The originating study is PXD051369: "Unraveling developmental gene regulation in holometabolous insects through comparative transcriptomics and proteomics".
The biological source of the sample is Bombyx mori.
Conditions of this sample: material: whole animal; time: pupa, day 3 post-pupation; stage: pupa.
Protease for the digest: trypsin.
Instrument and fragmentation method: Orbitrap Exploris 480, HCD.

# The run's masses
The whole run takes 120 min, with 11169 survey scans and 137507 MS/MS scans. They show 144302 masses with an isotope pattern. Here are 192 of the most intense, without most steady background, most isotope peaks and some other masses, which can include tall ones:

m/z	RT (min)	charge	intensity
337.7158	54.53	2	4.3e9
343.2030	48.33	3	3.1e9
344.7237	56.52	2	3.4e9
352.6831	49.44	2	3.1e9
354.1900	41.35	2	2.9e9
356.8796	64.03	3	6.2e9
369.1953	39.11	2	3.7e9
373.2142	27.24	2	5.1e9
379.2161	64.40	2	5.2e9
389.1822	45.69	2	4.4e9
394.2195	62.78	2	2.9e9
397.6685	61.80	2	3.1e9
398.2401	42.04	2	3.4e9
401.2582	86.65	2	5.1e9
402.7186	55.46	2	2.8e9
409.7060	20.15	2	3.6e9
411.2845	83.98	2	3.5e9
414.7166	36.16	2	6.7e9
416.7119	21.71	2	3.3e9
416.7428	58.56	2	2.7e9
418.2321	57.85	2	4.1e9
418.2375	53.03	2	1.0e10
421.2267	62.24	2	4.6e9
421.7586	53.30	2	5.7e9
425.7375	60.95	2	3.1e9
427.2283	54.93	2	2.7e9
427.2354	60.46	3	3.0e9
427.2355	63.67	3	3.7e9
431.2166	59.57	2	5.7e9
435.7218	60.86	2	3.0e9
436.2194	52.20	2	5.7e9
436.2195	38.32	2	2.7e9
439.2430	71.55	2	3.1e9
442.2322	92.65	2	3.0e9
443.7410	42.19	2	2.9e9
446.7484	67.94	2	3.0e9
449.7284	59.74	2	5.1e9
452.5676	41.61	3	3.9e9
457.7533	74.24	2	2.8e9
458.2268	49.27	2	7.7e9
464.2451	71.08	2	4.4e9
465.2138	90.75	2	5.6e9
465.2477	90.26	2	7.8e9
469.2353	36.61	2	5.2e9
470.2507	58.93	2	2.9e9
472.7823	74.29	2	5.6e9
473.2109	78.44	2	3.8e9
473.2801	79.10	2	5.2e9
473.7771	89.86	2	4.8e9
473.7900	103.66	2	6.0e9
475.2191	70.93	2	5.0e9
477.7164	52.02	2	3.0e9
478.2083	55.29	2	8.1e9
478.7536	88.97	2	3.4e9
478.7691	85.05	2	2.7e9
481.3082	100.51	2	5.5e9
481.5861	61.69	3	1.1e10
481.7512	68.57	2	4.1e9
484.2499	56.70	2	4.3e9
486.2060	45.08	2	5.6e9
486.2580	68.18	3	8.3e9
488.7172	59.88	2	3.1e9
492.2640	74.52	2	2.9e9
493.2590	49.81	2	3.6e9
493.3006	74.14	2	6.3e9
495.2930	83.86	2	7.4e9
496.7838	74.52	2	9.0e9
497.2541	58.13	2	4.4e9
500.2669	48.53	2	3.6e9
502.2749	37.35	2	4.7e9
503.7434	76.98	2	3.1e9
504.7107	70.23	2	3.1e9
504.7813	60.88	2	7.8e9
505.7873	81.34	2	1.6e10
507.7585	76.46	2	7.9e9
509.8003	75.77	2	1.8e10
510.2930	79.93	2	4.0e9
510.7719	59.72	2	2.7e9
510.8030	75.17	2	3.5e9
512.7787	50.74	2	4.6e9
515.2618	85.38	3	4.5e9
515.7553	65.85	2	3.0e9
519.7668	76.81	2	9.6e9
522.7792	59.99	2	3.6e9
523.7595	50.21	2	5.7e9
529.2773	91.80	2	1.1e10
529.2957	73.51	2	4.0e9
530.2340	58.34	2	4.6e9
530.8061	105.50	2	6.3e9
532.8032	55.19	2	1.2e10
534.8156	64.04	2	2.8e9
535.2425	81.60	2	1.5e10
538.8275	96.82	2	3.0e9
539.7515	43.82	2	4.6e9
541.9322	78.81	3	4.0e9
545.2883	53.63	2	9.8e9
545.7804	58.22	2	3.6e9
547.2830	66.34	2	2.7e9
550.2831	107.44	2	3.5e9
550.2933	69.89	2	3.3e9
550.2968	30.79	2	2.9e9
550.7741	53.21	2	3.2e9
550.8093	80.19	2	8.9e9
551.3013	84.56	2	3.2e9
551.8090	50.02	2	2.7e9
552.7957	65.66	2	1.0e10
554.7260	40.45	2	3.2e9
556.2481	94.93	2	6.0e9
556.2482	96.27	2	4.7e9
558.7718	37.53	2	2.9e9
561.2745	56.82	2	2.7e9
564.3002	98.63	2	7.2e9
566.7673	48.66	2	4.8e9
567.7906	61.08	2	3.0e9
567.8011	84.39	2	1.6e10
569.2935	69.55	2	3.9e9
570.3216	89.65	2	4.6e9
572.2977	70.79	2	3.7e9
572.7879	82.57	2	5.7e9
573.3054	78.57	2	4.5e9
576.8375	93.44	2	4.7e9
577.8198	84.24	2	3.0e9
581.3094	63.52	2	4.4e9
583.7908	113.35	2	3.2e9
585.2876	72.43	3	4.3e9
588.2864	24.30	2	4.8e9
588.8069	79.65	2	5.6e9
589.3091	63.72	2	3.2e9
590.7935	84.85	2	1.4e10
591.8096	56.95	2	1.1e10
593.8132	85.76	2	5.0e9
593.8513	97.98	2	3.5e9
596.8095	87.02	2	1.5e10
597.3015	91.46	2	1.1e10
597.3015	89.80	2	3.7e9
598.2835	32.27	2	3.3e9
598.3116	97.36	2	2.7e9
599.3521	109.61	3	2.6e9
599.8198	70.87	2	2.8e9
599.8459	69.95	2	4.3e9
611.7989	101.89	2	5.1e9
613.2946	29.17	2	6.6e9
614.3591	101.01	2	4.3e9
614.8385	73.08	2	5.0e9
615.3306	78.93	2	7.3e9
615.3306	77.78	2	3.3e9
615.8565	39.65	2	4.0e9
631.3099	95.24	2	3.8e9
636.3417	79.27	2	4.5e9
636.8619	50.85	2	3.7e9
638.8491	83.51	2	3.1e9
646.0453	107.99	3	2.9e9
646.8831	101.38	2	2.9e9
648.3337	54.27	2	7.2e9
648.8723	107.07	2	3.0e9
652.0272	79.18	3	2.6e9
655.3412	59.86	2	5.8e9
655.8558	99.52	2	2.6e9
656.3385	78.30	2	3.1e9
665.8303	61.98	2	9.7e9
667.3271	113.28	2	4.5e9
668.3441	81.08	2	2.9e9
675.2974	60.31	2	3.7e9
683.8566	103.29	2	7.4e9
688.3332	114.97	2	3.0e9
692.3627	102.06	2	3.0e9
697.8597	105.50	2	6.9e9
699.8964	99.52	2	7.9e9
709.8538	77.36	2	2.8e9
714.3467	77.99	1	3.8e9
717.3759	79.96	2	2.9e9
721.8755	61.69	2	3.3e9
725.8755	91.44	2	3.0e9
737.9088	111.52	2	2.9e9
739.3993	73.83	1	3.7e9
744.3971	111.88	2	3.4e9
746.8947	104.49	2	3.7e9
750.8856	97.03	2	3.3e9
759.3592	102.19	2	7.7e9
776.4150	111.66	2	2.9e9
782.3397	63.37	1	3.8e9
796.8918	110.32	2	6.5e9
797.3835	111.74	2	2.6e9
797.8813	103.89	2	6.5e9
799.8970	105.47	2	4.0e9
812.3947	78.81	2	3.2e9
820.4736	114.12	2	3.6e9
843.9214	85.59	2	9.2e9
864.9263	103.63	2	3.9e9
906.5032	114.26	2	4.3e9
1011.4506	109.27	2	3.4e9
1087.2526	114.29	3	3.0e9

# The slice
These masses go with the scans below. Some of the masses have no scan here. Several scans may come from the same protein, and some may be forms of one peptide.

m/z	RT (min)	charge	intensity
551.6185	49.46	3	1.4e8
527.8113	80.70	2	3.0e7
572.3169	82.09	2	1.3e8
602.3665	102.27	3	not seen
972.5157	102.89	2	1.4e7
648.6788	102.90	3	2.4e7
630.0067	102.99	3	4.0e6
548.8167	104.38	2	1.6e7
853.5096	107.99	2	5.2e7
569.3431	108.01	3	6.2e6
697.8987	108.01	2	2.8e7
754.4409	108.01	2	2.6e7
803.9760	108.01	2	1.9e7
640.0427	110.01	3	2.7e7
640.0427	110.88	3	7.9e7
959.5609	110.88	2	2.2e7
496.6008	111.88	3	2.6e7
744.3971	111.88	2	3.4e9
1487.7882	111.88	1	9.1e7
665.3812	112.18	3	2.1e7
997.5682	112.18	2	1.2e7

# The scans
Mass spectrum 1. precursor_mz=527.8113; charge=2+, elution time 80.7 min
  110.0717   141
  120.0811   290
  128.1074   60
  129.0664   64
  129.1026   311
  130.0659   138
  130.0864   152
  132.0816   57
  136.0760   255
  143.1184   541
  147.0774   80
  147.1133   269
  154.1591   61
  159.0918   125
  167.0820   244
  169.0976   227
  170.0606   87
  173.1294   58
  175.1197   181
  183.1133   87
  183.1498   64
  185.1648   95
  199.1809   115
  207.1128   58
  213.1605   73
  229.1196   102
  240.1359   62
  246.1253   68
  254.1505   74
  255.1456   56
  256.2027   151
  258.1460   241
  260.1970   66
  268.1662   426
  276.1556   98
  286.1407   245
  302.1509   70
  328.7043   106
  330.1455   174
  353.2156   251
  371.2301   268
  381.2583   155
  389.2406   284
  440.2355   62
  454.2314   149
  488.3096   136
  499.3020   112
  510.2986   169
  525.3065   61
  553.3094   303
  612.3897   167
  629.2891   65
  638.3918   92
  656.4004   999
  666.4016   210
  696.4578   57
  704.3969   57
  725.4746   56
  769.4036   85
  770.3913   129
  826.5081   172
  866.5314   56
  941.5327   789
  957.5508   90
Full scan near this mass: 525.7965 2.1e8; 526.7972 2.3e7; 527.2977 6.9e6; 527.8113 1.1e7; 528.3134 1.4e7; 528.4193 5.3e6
Candidate: IDGLPAVLEK - very strong, 99%
Protein: Antichymotrypsin-1 (Q03383)
Fragment assignments: y1-H2O at 129.1026; y1-NH3 at 130.0864; y1 at 147.1133; b2 at 229.1196; a3 at 258.1460; internal-GLP at 268.1662; y2 at 276.1556; b3 at 286.1407; y6(2+) at 328.7043; y3-H2O at 371.2301; y3 at 389.2406; y4 at 488.3096; y6-H2O at 638.3918; y6 at 656.4004; y8 at 826.5081; y9 at 941.5327

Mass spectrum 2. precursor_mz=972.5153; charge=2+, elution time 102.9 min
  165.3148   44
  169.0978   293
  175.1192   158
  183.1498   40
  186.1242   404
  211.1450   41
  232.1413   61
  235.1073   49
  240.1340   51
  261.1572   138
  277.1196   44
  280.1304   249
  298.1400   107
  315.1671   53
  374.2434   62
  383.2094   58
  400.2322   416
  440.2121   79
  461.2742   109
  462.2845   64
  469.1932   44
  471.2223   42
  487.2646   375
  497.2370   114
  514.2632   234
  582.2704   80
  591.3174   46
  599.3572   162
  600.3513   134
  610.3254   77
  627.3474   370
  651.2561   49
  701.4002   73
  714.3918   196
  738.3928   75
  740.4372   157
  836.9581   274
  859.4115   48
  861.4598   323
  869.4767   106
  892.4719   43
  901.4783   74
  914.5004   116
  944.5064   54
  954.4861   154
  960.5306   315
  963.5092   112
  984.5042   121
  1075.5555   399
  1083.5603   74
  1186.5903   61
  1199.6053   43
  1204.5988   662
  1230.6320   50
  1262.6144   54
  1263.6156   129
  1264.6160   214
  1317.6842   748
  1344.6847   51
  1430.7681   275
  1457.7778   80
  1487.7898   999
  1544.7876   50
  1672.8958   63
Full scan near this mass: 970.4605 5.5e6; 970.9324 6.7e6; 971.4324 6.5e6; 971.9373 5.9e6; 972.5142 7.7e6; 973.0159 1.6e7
Candidate: AAEK[Carbamidomethyl]GLLEDVFNLSPAGR - strong, 90%
Protein: Antichymotrypsin-1 (Q03383)
Fragment assignments: internal-PA at 169.0978; y1 at 175.1192; y2 at 232.1413; internal-EK[Carbamidomethyl] at 315.1671; y4-NH3 at 383.2094; y4 at 400.2322; b4-NH3 at 440.2121; y5 at 487.2646; b5-NH3 at 497.2370; b5 at 514.2632; a6 at 599.3572; y6 at 600.3513; b6-NH3 at 610.3254; b6 at 627.3474; y7 at 714.3918; b7 at 740.4372; y15(2+) at 836.9581; y8 at 861.4598; b8 at 869.4767; y16-H2O(2+) at 892.4719; y16(2+) at 901.4783; y9 at 960.5306; parent-H2O(2+) at 963.5092; b9 at 984.5042; y10 at 1075.5555; y11-H2O at 1186.5903; y11 at 1204.5988; b11 at 1230.6320; y12 at 1317.6842; b12 at 1344.6847; y13 at 1430.7681; b13 at 1457.7778; y14 at 1487.7898; b14 at 1544.7876; y15 at 1672.8958

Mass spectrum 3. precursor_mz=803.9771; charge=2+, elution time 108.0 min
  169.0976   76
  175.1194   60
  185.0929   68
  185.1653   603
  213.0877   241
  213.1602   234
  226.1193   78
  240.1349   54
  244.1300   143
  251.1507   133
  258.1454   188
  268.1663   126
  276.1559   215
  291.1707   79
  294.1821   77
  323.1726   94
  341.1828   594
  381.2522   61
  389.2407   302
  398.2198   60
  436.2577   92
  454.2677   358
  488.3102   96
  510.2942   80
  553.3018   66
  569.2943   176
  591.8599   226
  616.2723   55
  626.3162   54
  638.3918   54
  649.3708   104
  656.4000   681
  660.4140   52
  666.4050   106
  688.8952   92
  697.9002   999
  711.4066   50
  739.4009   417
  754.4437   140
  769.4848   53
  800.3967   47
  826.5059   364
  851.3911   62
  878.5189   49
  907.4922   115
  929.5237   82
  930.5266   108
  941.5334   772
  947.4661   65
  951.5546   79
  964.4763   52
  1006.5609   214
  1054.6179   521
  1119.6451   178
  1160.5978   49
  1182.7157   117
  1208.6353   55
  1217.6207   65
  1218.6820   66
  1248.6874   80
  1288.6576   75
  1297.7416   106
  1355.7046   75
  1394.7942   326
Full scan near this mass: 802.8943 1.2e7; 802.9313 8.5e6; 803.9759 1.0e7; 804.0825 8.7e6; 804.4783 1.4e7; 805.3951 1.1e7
Relative to scan 1, the neutral mass is about 552.33 Da heavier. Shared peaks include scan 1's y2, y3, y4, y6, y8 and y9.
Candidate: VLPDKIDGLPAVLEK - very strong, 99%
Protein: Antichymotrypsin-1 (Q03383)
Fragment assignments: internal-PA at 169.0976; internal-PD-CO at 185.0929; a2 at 185.1653; internal-PD at 213.0877; b2 at 213.1602; internal-DK at 244.1300; y2-H2O at 258.1454; internal-GLP at 268.1663; y2 at 276.1559; internal-PDK at 341.1828; internal-LPAV at 381.2522; y3 at 389.2407; internal-LPDK at 454.2677; y4 at 488.3102; internal-PAVLE at 510.2942; internal-PDKID at 569.2943; y11(2+) at 591.8599; internal-PDKIDG at 626.3162; y6-H2O at 638.3918; y12(2+) at 649.3708; y6 at 656.4000; b13(2+) at 666.4050; y13-H2O(2+) at 688.8952; y13(2+) at 697.9002; y14(2+) at 754.4437; y7 at 769.4848; y8 at 826.5059; y9 at 941.5334; b9 at 951.5546; y10 at 1054.6179; b11 at 1119.6451; y11 at 1182.7157; y12 at 1297.7416; y13 at 1394.7942

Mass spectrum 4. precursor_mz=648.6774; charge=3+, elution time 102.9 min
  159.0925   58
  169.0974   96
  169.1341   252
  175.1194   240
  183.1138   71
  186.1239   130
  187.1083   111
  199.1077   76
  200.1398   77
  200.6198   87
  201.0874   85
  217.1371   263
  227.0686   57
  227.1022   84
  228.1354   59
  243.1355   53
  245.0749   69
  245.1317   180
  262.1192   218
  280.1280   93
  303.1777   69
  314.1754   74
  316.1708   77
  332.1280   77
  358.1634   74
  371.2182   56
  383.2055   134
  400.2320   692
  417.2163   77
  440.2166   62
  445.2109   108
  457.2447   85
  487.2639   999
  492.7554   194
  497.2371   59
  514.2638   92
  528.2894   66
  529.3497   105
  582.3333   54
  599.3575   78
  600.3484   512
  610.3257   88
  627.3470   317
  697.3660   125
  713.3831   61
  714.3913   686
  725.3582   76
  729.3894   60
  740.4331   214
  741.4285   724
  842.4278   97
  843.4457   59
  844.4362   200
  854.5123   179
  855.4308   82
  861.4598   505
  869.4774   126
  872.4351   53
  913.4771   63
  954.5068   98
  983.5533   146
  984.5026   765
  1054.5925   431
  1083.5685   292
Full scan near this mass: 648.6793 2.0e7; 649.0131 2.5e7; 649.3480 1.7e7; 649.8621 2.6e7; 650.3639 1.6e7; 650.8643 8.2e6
The same neutral mass as scan 2, in a different charge state and at about the same time. Recurring here: that scan's b8, b9, y1, y4, y5, y6, y7 and y8.
Candidate: AAEK[Carbamidomethyl]GLLEDVFNLSPAGR - weak, 55% or [Carbamidomethyl]-AAEKGLLEDVFNLSPAGR - very weak, 15% or AAE[Carbamidomethyl]KGLLEDVFNLSPAGR - very weak, 5%
Protein: Antichymotrypsin-1 (Q03383), if the peptide is right
Fragment assignments under the best match: internal-PA at 169.0974; y1 at 175.1194; internal-NL-CO at 200.1398; y4(2+) at 200.6198; internal-AE at 201.0874; internal-NL at 228.1354; internal-LE at 243.1355; internal-FN at 262.1192; y3 at 303.1777; b6(2+) at 314.1754; internal-LED at 358.1634; y4-NH3 at 383.2055; y4 at 400.2320; b4-NH3 at 440.2166; b4 at 457.2447; y5 at 487.2639; b9(2+) at 492.7554; b5-NH3 at 497.2371; b5 at 514.2638; y6-H2O at 582.3333; a6 at 599.3575; y6 at 600.3484; b6-NH3 at 610.3257; b6 at 627.3470; y7-NH3 at 697.3660; y7 at 714.3913; b13(2+) at 729.3894; b7 at 740.4331; y8-H2O at 843.4457; y8-NH3 at 844.4362; y8 at 861.4598; b8 at 869.4774; b9 at 984.5026; b10 at 1083.5685

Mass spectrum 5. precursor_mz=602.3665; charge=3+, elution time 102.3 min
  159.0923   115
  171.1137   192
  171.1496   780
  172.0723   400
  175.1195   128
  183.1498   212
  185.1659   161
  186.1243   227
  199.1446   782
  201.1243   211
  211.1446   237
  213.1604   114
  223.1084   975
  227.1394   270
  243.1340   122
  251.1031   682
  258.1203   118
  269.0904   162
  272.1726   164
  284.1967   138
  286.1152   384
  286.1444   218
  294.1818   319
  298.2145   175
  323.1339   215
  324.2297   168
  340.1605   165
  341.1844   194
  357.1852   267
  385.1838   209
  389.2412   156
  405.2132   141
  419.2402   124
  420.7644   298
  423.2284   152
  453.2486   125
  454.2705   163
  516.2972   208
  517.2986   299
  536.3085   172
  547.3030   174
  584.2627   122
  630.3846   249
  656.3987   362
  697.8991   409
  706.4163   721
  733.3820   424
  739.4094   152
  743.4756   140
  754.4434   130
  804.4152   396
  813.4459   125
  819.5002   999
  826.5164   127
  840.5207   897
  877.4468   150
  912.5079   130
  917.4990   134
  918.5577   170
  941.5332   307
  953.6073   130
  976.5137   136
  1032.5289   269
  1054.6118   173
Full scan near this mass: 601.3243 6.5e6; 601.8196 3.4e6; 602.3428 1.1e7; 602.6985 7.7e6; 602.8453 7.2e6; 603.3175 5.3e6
Relative to scan 3, the neutral mass is about 198.14 Da heavier. Shared peaks include scan 3's y3, y6, y9, y10, y13(2+) and y14(2+).
Candidate: VVVLPDKIDGLPAVLEK - very strong, 99%
Protein: Antichymotrypsin-1 (Q03383)
Fragment assignments: a2 at 171.1496; b2 at 199.1446; b3 at 298.2145; y3 at 389.2412; y6 at 656.3987; y13(2+) at 697.8991; y14(2+) at 754.4434; y9 at 941.5332; y10 at 1054.6118

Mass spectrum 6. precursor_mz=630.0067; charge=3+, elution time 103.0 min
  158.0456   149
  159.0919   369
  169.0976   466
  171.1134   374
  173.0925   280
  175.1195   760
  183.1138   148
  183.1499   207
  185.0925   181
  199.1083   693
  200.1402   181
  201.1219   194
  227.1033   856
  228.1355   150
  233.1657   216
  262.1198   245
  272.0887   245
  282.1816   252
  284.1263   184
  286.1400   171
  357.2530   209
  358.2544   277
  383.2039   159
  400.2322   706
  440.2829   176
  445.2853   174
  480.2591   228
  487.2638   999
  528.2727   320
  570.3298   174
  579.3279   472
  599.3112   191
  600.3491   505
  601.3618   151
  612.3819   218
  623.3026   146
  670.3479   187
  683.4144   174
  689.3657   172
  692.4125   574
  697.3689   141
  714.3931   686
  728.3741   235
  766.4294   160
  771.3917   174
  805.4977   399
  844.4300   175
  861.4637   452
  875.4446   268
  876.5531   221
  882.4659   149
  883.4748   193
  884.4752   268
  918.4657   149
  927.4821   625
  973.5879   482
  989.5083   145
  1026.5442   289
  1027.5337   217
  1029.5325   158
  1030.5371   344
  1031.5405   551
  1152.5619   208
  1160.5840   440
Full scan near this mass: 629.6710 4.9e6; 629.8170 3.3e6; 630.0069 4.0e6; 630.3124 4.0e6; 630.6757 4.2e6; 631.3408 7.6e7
Candidate: AAEKGLLEDVFNLSPAGR picked at isotope +1 - very strong, 99%
Protein: Antichymotrypsin-1 (Q03383)
Fragment assignments: y1 at 175.1195; y4-NH3 at 383.2039; y4 at 400.2322; y5 at 487.2638; b6 at 570.3298; y6 at 600.3491; b7 at 683.4144; y7-NH3 at 697.3689; y7 at 714.3931; y8-NH3 at 844.4300; y8 at 861.4637; b9 at 927.4821; b10 at 1026.5442

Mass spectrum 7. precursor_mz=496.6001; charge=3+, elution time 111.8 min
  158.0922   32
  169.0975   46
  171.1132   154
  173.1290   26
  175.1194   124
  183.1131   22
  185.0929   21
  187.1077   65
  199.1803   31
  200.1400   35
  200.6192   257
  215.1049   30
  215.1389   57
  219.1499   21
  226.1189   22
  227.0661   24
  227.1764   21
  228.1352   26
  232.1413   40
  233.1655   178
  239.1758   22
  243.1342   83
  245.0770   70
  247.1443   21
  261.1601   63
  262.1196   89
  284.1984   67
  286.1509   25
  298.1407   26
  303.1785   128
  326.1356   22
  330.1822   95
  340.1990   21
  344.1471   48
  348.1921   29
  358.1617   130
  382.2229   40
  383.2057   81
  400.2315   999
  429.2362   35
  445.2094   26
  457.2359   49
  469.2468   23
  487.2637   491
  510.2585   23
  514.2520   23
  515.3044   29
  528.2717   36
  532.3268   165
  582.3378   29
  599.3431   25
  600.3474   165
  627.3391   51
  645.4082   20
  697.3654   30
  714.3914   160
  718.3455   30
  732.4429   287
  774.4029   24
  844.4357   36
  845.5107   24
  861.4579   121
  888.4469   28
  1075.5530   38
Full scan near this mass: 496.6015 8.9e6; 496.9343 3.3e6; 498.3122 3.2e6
Against scan 2, the neutral mass is about 456.24 Da lighter. The peaks in common include that scan's y1, y2, y4, y5, y6, y7, y8 and y10. Shifted by that mass: scan 2's b6 to 171.1132 (b2 here), b7 to 284.1984 (b3 here), b9 to 528.2717 (b5 here), b11 to 774.4029 (b7 here), b12 to 888.4469 (b8 here).
Candidate: GLLEDVFNLSPAGR - very strong, 99%
Protein: Antichymotrypsin-1 (Q03383)
Fragment assignments: y1-NH3 at 158.0922; internal-PA at 169.0975; b2 at 171.1132; y1 at 175.1194; internal-SP at 185.0929; internal-DV-CO at 187.1077; internal-LL-CO at 199.1803; internal-NL-CO at 200.1400; y4(2+) at 200.6192; internal-DV at 215.1049; internal-LE-CO at 215.1389; internal-VF-CO at 219.1499; internal-PAG at 226.1189; internal-ED-H2O at 227.0661; internal-LL at 227.1764; internal-NL at 228.1352; y2 at 232.1413; internal-LE at 243.1342; internal-ED at 245.0770; internal-VF at 247.1443; internal-FN at 262.1196; b3 at 284.1984; y3-NH3 at 286.1509; y3 at 303.1785; internal-EDV-H2O at 326.1356; internal-EDV at 344.1471; internal-LED at 358.1617; y4-H2O at 382.2229; y4-NH3 at 383.2057; y4 at 400.2315; y5 at 487.2637; b5-H2O at 510.2585; b5 at 528.2717; y6-H2O at 582.3378; a6 at 599.3431; y6 at 600.3474; b6 at 627.3391; y7-NH3 at 697.3654; y7 at 714.3914; b7 at 774.4029; y8-NH3 at 844.4357; y8 at 861.4579; b8 at 888.4469; y10 at 1075.5530

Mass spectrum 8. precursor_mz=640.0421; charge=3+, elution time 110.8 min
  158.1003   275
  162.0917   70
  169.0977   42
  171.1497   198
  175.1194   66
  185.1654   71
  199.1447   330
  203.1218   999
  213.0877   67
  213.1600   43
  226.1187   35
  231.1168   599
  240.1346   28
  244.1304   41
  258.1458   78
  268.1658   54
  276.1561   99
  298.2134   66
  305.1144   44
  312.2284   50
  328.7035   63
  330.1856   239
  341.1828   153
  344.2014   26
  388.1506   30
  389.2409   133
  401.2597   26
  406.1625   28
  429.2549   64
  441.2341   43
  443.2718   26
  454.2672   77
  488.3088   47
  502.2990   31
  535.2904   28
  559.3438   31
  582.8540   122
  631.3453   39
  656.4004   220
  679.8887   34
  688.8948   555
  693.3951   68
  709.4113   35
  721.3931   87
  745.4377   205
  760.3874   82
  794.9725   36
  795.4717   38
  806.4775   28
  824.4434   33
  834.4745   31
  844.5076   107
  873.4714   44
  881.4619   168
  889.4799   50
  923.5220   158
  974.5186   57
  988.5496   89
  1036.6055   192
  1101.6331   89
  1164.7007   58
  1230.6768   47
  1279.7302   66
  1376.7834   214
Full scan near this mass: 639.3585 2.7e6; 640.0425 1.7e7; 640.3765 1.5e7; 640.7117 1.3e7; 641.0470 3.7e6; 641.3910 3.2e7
Relative to scan 3, the neutral mass is about 311.16 Da heavier. The peaks in common include that scan's y2, y3, y4 and y6.
Candidate: MVVVLPDKID[Dehydrated]GLPAVLEK - strong, 85%
Protein: Antichymotrypsin-1 (Q03383)
Fragment assignments: internal-PA at 169.0977; internal-VV-CO at 171.1497; internal-VL-CO at 185.1654; internal-VV at 199.1447; a2 at 203.1218; internal-PD at 213.0877; internal-VL at 213.1600; b2 at 231.1168; internal-DK at 244.1304; y2-H2O at 258.1458; internal-GLP at 268.1658; y2 at 276.1561; internal-VVV at 298.2134; internal-VVL at 312.2284; y6(2+) at 328.7035; b3 at 330.1856; internal-PDK at 341.1828; y3 at 389.2409; a4 at 401.2597; b4 at 429.2549; internal-LPDK at 454.2672; y4 at 488.3088; y5 at 559.3438; y11(2+) at 582.8540; y6 at 656.4004; y13-H2O(2+) at 679.8887; y13(2+) at 688.8948; y14(2+) at 745.4377; y15(2+) at 794.9725; y15(2+) M+1 at 795.4717; y16(2+) at 844.5076; y9 at 923.5220; y10 at 1036.6055; y11 at 1164.7007; y12 at 1279.7302; y13 at 1376.7834

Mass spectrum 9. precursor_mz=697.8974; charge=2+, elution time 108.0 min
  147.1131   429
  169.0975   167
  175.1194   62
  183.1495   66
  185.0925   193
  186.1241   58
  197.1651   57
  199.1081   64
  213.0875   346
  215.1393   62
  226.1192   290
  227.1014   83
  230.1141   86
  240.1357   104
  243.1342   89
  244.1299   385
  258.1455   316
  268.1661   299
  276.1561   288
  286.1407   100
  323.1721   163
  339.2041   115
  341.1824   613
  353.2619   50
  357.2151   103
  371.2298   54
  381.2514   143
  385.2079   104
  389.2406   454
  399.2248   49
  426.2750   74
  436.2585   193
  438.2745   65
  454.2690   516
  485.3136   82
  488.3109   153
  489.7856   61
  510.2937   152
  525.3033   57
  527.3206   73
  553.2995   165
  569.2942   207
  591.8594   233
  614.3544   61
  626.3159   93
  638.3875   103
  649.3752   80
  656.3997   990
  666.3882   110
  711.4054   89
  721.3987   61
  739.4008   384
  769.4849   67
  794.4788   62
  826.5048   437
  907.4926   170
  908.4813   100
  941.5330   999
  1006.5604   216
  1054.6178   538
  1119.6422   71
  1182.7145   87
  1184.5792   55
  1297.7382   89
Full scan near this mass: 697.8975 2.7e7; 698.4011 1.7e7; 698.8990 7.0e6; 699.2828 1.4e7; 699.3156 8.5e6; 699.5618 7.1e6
Relative to scan 3, this peptide measures about 212.16 Da lighter. The two peak together, so the shorter may have broken off the longer in the ion source. The peaks in common include scan 3's y7, y8, y9, y10, y11, y11(2+), y12 and y12(2+). Shifted by that mass: that scan's b9 to 739.4008 (b7 here), b11 to 907.4926 (b9 here).
Candidate: PDKIDGLPAVLEK - very strong, 99%
Protein: Antichymotrypsin-1 (Q03383)
Fragment assignments: y1 at 147.1131; internal-PA at 169.0975; a2 at 185.0925; b2 at 213.0875; internal-LE-CO at 215.1393; internal-LE at 243.1342; internal-DK at 244.1299; y2-H2O at 258.1455; internal-GLP at 268.1661; y2 at 276.1561; internal-IDG at 286.1407; b3-H2O at 323.1721; internal-GLPA at 339.2041; b3 at 341.1824; internal-DKI at 357.2151; y3-H2O at 371.2298; internal-LPAV at 381.2514; y3 at 389.2406; internal-IDGL at 399.2248; a4 at 426.2750; b4-H2O at 436.2585; b4 at 454.2690; y4 at 488.3109; internal-PAVLE at 510.2937; b5 at 569.2942; y11(2+) at 591.8594; b6 at 626.3159; y6-H2O at 638.3875; y12(2+) at 649.3752; y6 at 656.3997; a7 at 711.4054; b7 at 739.4008; y7 at 769.4849; y8 at 826.5048; b9 at 907.4926; y9 at 941.5330; b10 at 1006.5604; y10 at 1054.6178; b11 at 1119.6422; y11 at 1182.7145; y12 at 1297.7382

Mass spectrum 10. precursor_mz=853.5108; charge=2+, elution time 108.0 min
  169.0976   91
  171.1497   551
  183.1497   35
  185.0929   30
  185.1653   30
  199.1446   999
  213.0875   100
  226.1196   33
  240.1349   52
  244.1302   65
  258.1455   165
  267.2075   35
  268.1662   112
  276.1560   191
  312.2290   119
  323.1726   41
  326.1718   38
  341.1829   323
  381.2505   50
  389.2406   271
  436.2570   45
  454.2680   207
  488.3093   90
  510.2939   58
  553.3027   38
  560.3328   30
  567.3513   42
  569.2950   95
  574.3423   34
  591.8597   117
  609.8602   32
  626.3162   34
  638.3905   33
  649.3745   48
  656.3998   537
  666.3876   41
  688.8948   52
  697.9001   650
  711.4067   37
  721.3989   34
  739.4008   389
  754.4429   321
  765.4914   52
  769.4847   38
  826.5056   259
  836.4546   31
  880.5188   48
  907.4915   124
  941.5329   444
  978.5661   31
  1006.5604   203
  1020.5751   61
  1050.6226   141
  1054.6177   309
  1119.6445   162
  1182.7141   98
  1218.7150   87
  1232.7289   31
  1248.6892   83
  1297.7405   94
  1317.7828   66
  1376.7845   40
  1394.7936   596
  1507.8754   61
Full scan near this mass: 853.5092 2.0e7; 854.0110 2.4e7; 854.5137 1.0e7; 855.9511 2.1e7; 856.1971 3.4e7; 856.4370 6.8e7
Relative to scan 3, the neutral mass is about 99.07 Da heavier. The two peak together, so the shorter may have broken off the longer in the ion source. Recurring here: scan 3's y10, y11, y11(2+), y12, y12(2+), y13, y13(2+) and y14(2+). Shifted by that mass: scan 3's b2 to 312.2290 (b3 here), b9 to 1050.6226 (b10 here), b11 to 1218.7150 (b12 here).
Candidate: VVLPDKIDGLPAVLEK - very strong, 99%
Protein: Antichymotrypsin-1 (Q03383)
Fragment assignments: internal-PA at 169.0976; a2 at 171.1497; internal-PD-CO at 185.0929; b2 at 199.1446; internal-PD at 213.0875; internal-DK at 244.1302; y2-H2O at 258.1455; internal-GLP at 268.1662; y2 at 276.1560; b3 at 312.2290; internal-LPD at 326.1718; internal-PDK at 341.1829; internal-LPAV at 381.2505; y3 at 389.2406; internal-LPDK at 454.2680; y4 at 488.3093; internal-PAVLE at 510.2939; internal-PDKID at 569.2950; b11(2+) at 574.3423; y11(2+) at 591.8597; b12(2+) at 609.8602; internal-PDKIDG at 626.3162; y6-H2O at 638.3905; y12(2+) at 649.3745; y6 at 656.3998; y13-H2O(2+) at 688.8948; y13(2+) at 697.9001; y14(2+) at 754.4429; b7 at 765.4914; y7 at 769.4847; y8 at 826.5056; b8 at 880.5188; y9 at 941.5329; b10 at 1050.6226; y10 at 1054.6177; y11 at 1182.7141; b12 at 1218.7150; y12 at 1297.7405; b13 at 1317.7828; y13-H2O at 1376.7845; y13 at 1394.7936; y14 at 1507.8754

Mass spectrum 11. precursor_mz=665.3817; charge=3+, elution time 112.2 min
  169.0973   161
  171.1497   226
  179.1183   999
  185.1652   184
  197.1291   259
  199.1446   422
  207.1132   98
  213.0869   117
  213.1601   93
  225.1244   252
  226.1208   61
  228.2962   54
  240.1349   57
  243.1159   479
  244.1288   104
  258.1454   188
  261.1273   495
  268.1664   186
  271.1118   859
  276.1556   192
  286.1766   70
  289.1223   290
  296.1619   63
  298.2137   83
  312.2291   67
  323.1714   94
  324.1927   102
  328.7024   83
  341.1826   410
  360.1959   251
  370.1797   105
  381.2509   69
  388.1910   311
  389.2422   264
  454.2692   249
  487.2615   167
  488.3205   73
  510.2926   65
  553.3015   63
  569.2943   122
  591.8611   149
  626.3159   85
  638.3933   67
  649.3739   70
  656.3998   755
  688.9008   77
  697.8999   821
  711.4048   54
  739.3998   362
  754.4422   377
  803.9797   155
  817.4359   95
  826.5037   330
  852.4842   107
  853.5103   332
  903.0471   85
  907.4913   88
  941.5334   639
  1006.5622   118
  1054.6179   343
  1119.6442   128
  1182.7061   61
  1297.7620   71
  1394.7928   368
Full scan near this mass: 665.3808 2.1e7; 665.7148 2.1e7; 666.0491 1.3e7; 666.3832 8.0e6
Relative to scan 8, the neutral mass is about 76.02 Da heavier. The peaks in common include that scan's y2, y3, y6 and y6(2+).
Candidate: [Acetyl]-M[Oxidation]VVVLPDKIDGLPAVLEK - strong, 85%
Protein: Antichymotrypsin-1 (Q03383)
Fragment assignments: internal-PA at 169.0973; internal-VV-CO at 171.1497; internal-VL-CO at 185.1652; internal-VV at 199.1446; internal-PD at 213.0869; internal-VL at 213.1601; b2-CH4SO at 225.1244; internal-DK at 244.1288; y2-H2O at 258.1454; a2 at 261.1273; internal-GLP at 268.1664; b2-H2O at 271.1118; y2 at 276.1556; b2 at 289.1223; internal-VVV at 298.2137; internal-VVL at 312.2291; b3-CH4SO at 324.1927; y6(2+) at 328.7024; internal-PDK at 341.1826; a3 at 360.1959; b3-H2O at 370.1797; internal-LPAV at 381.2509; b3 at 388.1910; y3 at 389.2422; internal-LPDK at 454.2692; b4 at 487.2615; internal-PAVLE at 510.2926; internal-PDKID at 569.2943; y11(2+) at 591.8611; internal-PDKIDG at 626.3159; y6-H2O at 638.3933; y12(2+) at 649.3739; y6 at 656.3998; y13-H2O(2+) at 688.9008; y13(2+) at 697.8999; y14(2+) at 754.4422; y15(2+) at 803.9797; y8 at 826.5037; y16(2+) at 853.5103; y17(2+) at 903.0471; y9 at 941.5334; y10 at 1054.6179; y11 at 1182.7061; y13 at 1394.7928

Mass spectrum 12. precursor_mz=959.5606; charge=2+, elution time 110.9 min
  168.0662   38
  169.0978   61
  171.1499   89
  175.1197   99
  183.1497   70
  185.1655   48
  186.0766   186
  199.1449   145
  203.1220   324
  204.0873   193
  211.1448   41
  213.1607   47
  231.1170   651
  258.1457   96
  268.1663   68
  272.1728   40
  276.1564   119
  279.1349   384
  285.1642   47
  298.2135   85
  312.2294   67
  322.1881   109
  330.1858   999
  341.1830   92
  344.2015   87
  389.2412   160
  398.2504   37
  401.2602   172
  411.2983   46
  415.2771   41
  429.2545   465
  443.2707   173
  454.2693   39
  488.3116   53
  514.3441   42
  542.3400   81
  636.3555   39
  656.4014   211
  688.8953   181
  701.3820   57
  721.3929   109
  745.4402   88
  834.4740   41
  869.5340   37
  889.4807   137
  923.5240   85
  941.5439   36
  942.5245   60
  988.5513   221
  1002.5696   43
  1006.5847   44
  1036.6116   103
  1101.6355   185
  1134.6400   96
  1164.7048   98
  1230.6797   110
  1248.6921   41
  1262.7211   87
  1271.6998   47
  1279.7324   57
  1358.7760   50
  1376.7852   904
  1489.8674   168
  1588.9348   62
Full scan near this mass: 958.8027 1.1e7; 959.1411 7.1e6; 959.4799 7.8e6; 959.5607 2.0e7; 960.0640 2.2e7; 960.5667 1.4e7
The same neutral mass as scan 8, in a different charge state and at about the same time. Recurring here: scan 8's y6, y9, y10, y11, y12, y13, y13(2+) and y14(2+).
Candidate: MVVVLPDKID[Dehydrated]GLPAVLEK - moderate, 80%
Protein: Antichymotrypsin-1 (Q03383), if the peptide is right
Fragment assignments: internal-PA at 169.0978; internal-VV-CO at 171.1499; internal-LP-CO at 183.1497; internal-VL-CO at 185.1655; internal-VV at 199.1449; a2 at 203.1220; internal-LP at 211.1448; internal-VL at 213.1607; b2 at 231.1170; y2-H2O at 258.1457; internal-GLP at 268.1663; y2 at 276.1564; internal-VVV at 298.2135; internal-VVL at 312.2294; b3 at 330.1858; internal-PDK at 341.1830; y3 at 389.2412; a4 at 401.2602; internal-VVVL at 411.2983; b4 at 429.2545; internal-LPDK at 454.2693; y4 at 488.3116; a5 at 514.3441; b5 at 542.3400; y6 at 656.4014; y13(2+) at 688.8953; y14(2+) at 745.4402; y9 at 923.5240; y10 at 1036.6116; y11 at 1164.7048; b12 at 1262.7211; y12 at 1279.7324; y13-H2O at 1358.7760; y13 at 1376.7852; y14 at 1489.8674; y15 at 1588.9348

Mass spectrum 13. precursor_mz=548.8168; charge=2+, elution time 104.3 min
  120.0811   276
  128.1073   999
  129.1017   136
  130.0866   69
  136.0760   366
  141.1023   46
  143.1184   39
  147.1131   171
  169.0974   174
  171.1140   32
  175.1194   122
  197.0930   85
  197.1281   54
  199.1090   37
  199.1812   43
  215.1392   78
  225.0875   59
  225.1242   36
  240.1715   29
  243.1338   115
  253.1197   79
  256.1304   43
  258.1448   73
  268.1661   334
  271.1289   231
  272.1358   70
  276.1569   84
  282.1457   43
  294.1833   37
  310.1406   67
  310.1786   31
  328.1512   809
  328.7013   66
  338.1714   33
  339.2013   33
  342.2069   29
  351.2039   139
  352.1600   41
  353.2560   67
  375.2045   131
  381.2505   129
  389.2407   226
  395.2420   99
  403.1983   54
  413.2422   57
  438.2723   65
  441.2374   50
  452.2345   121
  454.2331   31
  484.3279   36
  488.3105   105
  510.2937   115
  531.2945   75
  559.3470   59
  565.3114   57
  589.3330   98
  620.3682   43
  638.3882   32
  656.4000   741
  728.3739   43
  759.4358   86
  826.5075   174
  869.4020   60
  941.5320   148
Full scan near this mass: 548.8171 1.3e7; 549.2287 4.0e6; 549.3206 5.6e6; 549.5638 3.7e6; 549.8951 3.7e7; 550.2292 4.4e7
Compared with scan 1, the neutral mass is about 42.01 Da heavier. Shared peaks include that scan's y1, y2, y3, y4, y6, y6(2+), y8 and y9. Shifted by that mass: scan 1's b2 to 271.1289, b3 to 328.1512.
Candidate: [Acetyl]-IDGLPAVLEK - strong, 85%
Protein: Antichymotrypsin-1 (Q03383)
Fragment assignments: a1 at 128.1073; y1-H2O at 129.1017; y1-NH3 at 130.0866; internal-PA-CO at 141.1023; internal-GL-CO at 143.1184; y1 at 147.1131; internal-PA at 169.0974; internal-GL at 171.1140; a2 at 243.1338; b2-H2O at 253.1197; y2-H2O at 258.1448; internal-GLP at 268.1661; b2 at 271.1289; y2 at 276.1569; b3-H2O at 310.1406; b3 at 328.1512; y6(2+) at 328.7013; internal-GLPA at 339.2013; internal-LPAV at 381.2505; y3 at 389.2407; a4 at 413.2422; b4 at 441.2374; y4 at 488.3105; internal-PAVLE at 510.2937; y5 at 559.3470; y6-H2O at 638.3882; y6 at 656.4000; y8 at 826.5075; y9 at 941.5320

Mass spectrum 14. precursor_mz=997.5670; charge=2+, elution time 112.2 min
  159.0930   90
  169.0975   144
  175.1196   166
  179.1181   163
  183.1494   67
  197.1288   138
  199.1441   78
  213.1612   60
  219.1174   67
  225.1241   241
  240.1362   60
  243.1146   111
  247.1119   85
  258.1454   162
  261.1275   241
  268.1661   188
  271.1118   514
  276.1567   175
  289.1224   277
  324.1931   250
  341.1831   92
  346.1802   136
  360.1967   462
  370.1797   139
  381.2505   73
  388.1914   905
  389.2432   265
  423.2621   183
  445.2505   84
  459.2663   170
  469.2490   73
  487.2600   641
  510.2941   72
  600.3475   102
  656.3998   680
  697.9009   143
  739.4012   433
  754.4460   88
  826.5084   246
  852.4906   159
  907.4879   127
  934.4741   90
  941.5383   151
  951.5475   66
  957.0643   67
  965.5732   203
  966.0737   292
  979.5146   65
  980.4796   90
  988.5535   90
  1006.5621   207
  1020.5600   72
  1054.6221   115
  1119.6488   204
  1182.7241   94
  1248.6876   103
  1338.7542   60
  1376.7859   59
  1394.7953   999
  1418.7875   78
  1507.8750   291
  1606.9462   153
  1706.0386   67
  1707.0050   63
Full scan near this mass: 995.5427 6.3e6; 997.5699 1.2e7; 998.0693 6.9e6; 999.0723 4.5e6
The same neutral mass as scan 11, in a different charge state and at about the same time. Shared peaks include that scan's y6, y8, y9, y10, y11, y13, y13(2+) and y14(2+).
Candidate: [Acetyl]-M[Oxidation]VVVLPDKIDGLPAVLEK - strong, 85%
Protein: Antichymotrypsin-1 (Q03383)
Fragment assignments: internal-PA at 169.0975; internal-VV at 199.1441; internal-VL at 213.1612; b2-CH4SO at 225.1241; y2-H2O at 258.1454; a2 at 261.1275; internal-GLP at 268.1661; b2-H2O at 271.1118; y2 at 276.1567; b2 at 289.1224; b3-CH4SO at 324.1931; internal-PDK at 341.1831; a3 at 360.1967; b3-H2O at 370.1797; internal-LPAV at 381.2505; b3 at 388.1914; y3 at 389.2432; b4-CH4SO at 423.2621; a4 at 459.2663; b4-H2O at 469.2490; b4 at 487.2600; internal-PAVLE at 510.2941; b5 at 600.3475; y6 at 656.3998; y13(2+) at 697.9009; y14(2+) at 754.4460; y8 at 826.5084; y9 at 941.5383; parent-CH4SO(2+) at 965.5732; parent-CH4SO(2+) M+1 at 966.0737; parent-H2O(2+) at 988.5535; y10 at 1054.6221; y11 at 1182.7241; b12 at 1338.7542; y13-H2O at 1376.7859; y13 at 1394.7953; b13-NH3 at 1418.7875; y14 at 1507.8750; y15 at 1606.9462; y16 at 1706.0386

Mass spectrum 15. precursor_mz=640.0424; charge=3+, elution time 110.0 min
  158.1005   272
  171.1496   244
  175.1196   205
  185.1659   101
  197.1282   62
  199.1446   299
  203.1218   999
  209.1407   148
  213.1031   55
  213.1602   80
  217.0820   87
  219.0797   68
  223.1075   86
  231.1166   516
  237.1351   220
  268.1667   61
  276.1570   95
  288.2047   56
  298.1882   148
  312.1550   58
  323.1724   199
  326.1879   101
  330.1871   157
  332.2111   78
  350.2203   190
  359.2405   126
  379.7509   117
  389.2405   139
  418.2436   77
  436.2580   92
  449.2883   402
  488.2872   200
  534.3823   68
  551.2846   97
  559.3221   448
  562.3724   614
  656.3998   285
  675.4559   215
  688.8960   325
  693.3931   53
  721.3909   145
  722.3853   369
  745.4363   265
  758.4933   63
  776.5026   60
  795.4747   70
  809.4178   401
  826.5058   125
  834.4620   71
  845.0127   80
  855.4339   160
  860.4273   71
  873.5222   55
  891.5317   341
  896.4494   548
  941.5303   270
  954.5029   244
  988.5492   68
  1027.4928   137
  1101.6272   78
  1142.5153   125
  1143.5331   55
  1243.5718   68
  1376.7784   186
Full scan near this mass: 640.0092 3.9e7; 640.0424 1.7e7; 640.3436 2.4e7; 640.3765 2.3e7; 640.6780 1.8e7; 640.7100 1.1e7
The same precursor as scan 8. A modification may sit on another residue here, which would move the fragments between the two sites. Shared peaks include that scan's b2, b3, y2, y3, y6, y13, y13(2+) and y14(2+).
Candidate: MVVVLPD[Dehydrated]KIDGLPAVLEK - strong, 85%
Protein: Antichymotrypsin-1 (Q03383)
Fragment assignments: a2 at 203.1218; b2-H2O at 213.1031; b2 at 231.1166; internal-GLP at 268.1667; y2 at 276.1570; internal-PD[Dehydrated]K at 323.1724; b3 at 330.1871; y3 at 389.2405; internal-LPD[Dehydrated]K at 436.2580; internal-PD[Dehydrated]KID at 551.2846; y6 at 656.3998; y13(2+) at 688.8960; y14(2+) at 745.4363; y8 at 826.5058; y9 at 941.5303; y13 at 1376.7784

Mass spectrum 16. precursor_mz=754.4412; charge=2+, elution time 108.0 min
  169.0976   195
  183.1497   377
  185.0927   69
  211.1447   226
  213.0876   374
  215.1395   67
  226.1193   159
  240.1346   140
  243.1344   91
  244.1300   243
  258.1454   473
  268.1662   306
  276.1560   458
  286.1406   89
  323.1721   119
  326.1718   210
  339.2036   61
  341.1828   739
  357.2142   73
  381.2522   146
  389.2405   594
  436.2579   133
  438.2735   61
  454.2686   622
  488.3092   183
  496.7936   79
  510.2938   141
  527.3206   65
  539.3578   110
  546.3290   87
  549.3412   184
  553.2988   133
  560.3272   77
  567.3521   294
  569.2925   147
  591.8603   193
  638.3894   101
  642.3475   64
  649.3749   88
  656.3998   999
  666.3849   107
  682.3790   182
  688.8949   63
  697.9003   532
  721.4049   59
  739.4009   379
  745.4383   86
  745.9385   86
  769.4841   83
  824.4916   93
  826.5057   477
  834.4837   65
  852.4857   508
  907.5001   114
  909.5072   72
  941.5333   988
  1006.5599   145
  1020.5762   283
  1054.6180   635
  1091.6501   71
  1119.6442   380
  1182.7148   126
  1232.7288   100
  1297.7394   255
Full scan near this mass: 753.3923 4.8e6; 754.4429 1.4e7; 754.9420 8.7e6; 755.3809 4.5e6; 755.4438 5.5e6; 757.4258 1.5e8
Against scan 3, this peptide measures about 99.07 Da lighter. The two peak together, so the shorter may have broken off the longer in the ion source. Shared peaks include that scan's y8, y9, y10, y11, y11(2+), y12, y12(2+) and y13(2+). Shifted by that mass: that scan's b9 to 852.4857 (b8 here), b11 to 1020.5762 (b10 here).
Candidate: LPDKIDGLPAVLEK - very strong, 99%
Protein: Antichymotrypsin-1 (Q03383)
Fragment assignments: internal-PA at 169.0976; a2 at 183.1497; internal-PD-CO at 185.0927; b2 at 211.1447; internal-PD at 213.0876; internal-LE-CO at 215.1395; internal-LE at 243.1344; internal-DK at 244.1300; y2-H2O at 258.1454; internal-GLP at 268.1662; y2 at 276.1560; internal-IDG at 286.1406; b3 at 326.1718; internal-GLPA at 339.2036; internal-PDK at 341.1828; internal-DKI at 357.2142; internal-LPAV at 381.2522; y3 at 389.2405; b4-H2O at 436.2579; b4 at 454.2686; y4 at 488.3092; internal-PAVLE at 510.2938; a5 at 539.3578; b5-H2O at 549.3412; b11(2+) at 560.3272; b5 at 567.3521; internal-PDKID at 569.2925; y11(2+) at 591.8603; y6-H2O at 638.3894; y12(2+) at 649.3749; y6 at 656.3998; b6 at 682.3790; y13-H2O(2+) at 688.8949; y13(2+) at 697.9003; b7 at 739.4009; parent-H2O(2+) at 745.4383; parent-H2O(2+) M+1 at 745.9385; y7 at 769.4841; a8 at 824.4916; y8 at 826.5057; b8 at 852.4857; y9 at 941.5333; b10 at 1020.5762; y10 at 1054.6180; a11 at 1091.6501; b11 at 1119.6442; y11 at 1182.7148; b12 at 1232.7288; y12 at 1297.7394

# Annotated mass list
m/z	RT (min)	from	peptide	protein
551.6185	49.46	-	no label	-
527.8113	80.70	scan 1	IDGLPAVLEK	Antichymotrypsin-1 (Q03383)
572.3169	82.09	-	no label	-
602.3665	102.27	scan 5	VVVLPDKIDGLPAVLEK	Antichymotrypsin-1 (Q03383)
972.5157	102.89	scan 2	AAEK[Carbamidomethyl]GLLEDVFNLSPAGR	Antichymotrypsin-1 (Q03383)
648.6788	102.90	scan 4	AAEK[Carbamidomethyl]GLLEDVFNLSPAGR (uncertain)	Antichymotrypsin-1 (Q03383), if the peptide is right
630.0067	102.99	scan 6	AAEKGLLEDVFNLSPAGR picked at isotope +1	Antichymotrypsin-1 (Q03383)
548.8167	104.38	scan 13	[Acetyl]-IDGLPAVLEK	Antichymotrypsin-1 (Q03383)
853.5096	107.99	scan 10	VVLPDKIDGLPAVLEK	Antichymotrypsin-1 (Q03383)
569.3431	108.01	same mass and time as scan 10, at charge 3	VVLPDKIDGLPAVLEK	Antichymotrypsin-1 (Q03383)
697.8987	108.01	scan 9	PDKIDGLPAVLEK	Antichymotrypsin-1 (Q03383)
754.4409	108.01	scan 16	LPDKIDGLPAVLEK	Antichymotrypsin-1 (Q03383)
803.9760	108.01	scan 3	VLPDKIDGLPAVLEK	Antichymotrypsin-1 (Q03383)
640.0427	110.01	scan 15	MVVVLPD[Dehydrated]KIDGLPAVLEK	Antichymotrypsin-1 (Q03383)
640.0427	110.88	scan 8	MVVVLPDKID[Dehydrated]GLPAVLEK	Antichymotrypsin-1 (Q03383)
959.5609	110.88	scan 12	MVVVLPDKID[Dehydrated]GLPAVLEK (uncertain)	Antichymotrypsin-1 (Q03383), if the peptide is right
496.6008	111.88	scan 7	GLLEDVFNLSPAGR	Antichymotrypsin-1 (Q03383)
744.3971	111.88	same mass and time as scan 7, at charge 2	GLLEDVFNLSPAGR	Antichymotrypsin-1 (Q03383)
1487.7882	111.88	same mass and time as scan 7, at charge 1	GLLEDVFNLSPAGR	Antichymotrypsin-1 (Q03383)
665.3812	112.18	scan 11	[Acetyl]-M[Oxidation]VVVLPDKIDGLPAVLEK	Antichymotrypsin-1 (Q03383)
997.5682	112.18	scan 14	[Acetyl]-M[Oxidation]VVVLPDKIDGLPAVLEK	Antichymotrypsin-1 (Q03383)

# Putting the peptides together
- Scans 1, 2, 3, 5, 6, 7, 8, 9, 10, 11, 13, 14, 15 and 16: 9 peptides of Antichymotrypsin-1 (Q03383). These scans cover residues 250-285 of its 400 residues. Scans 4 and 12 may belong here too.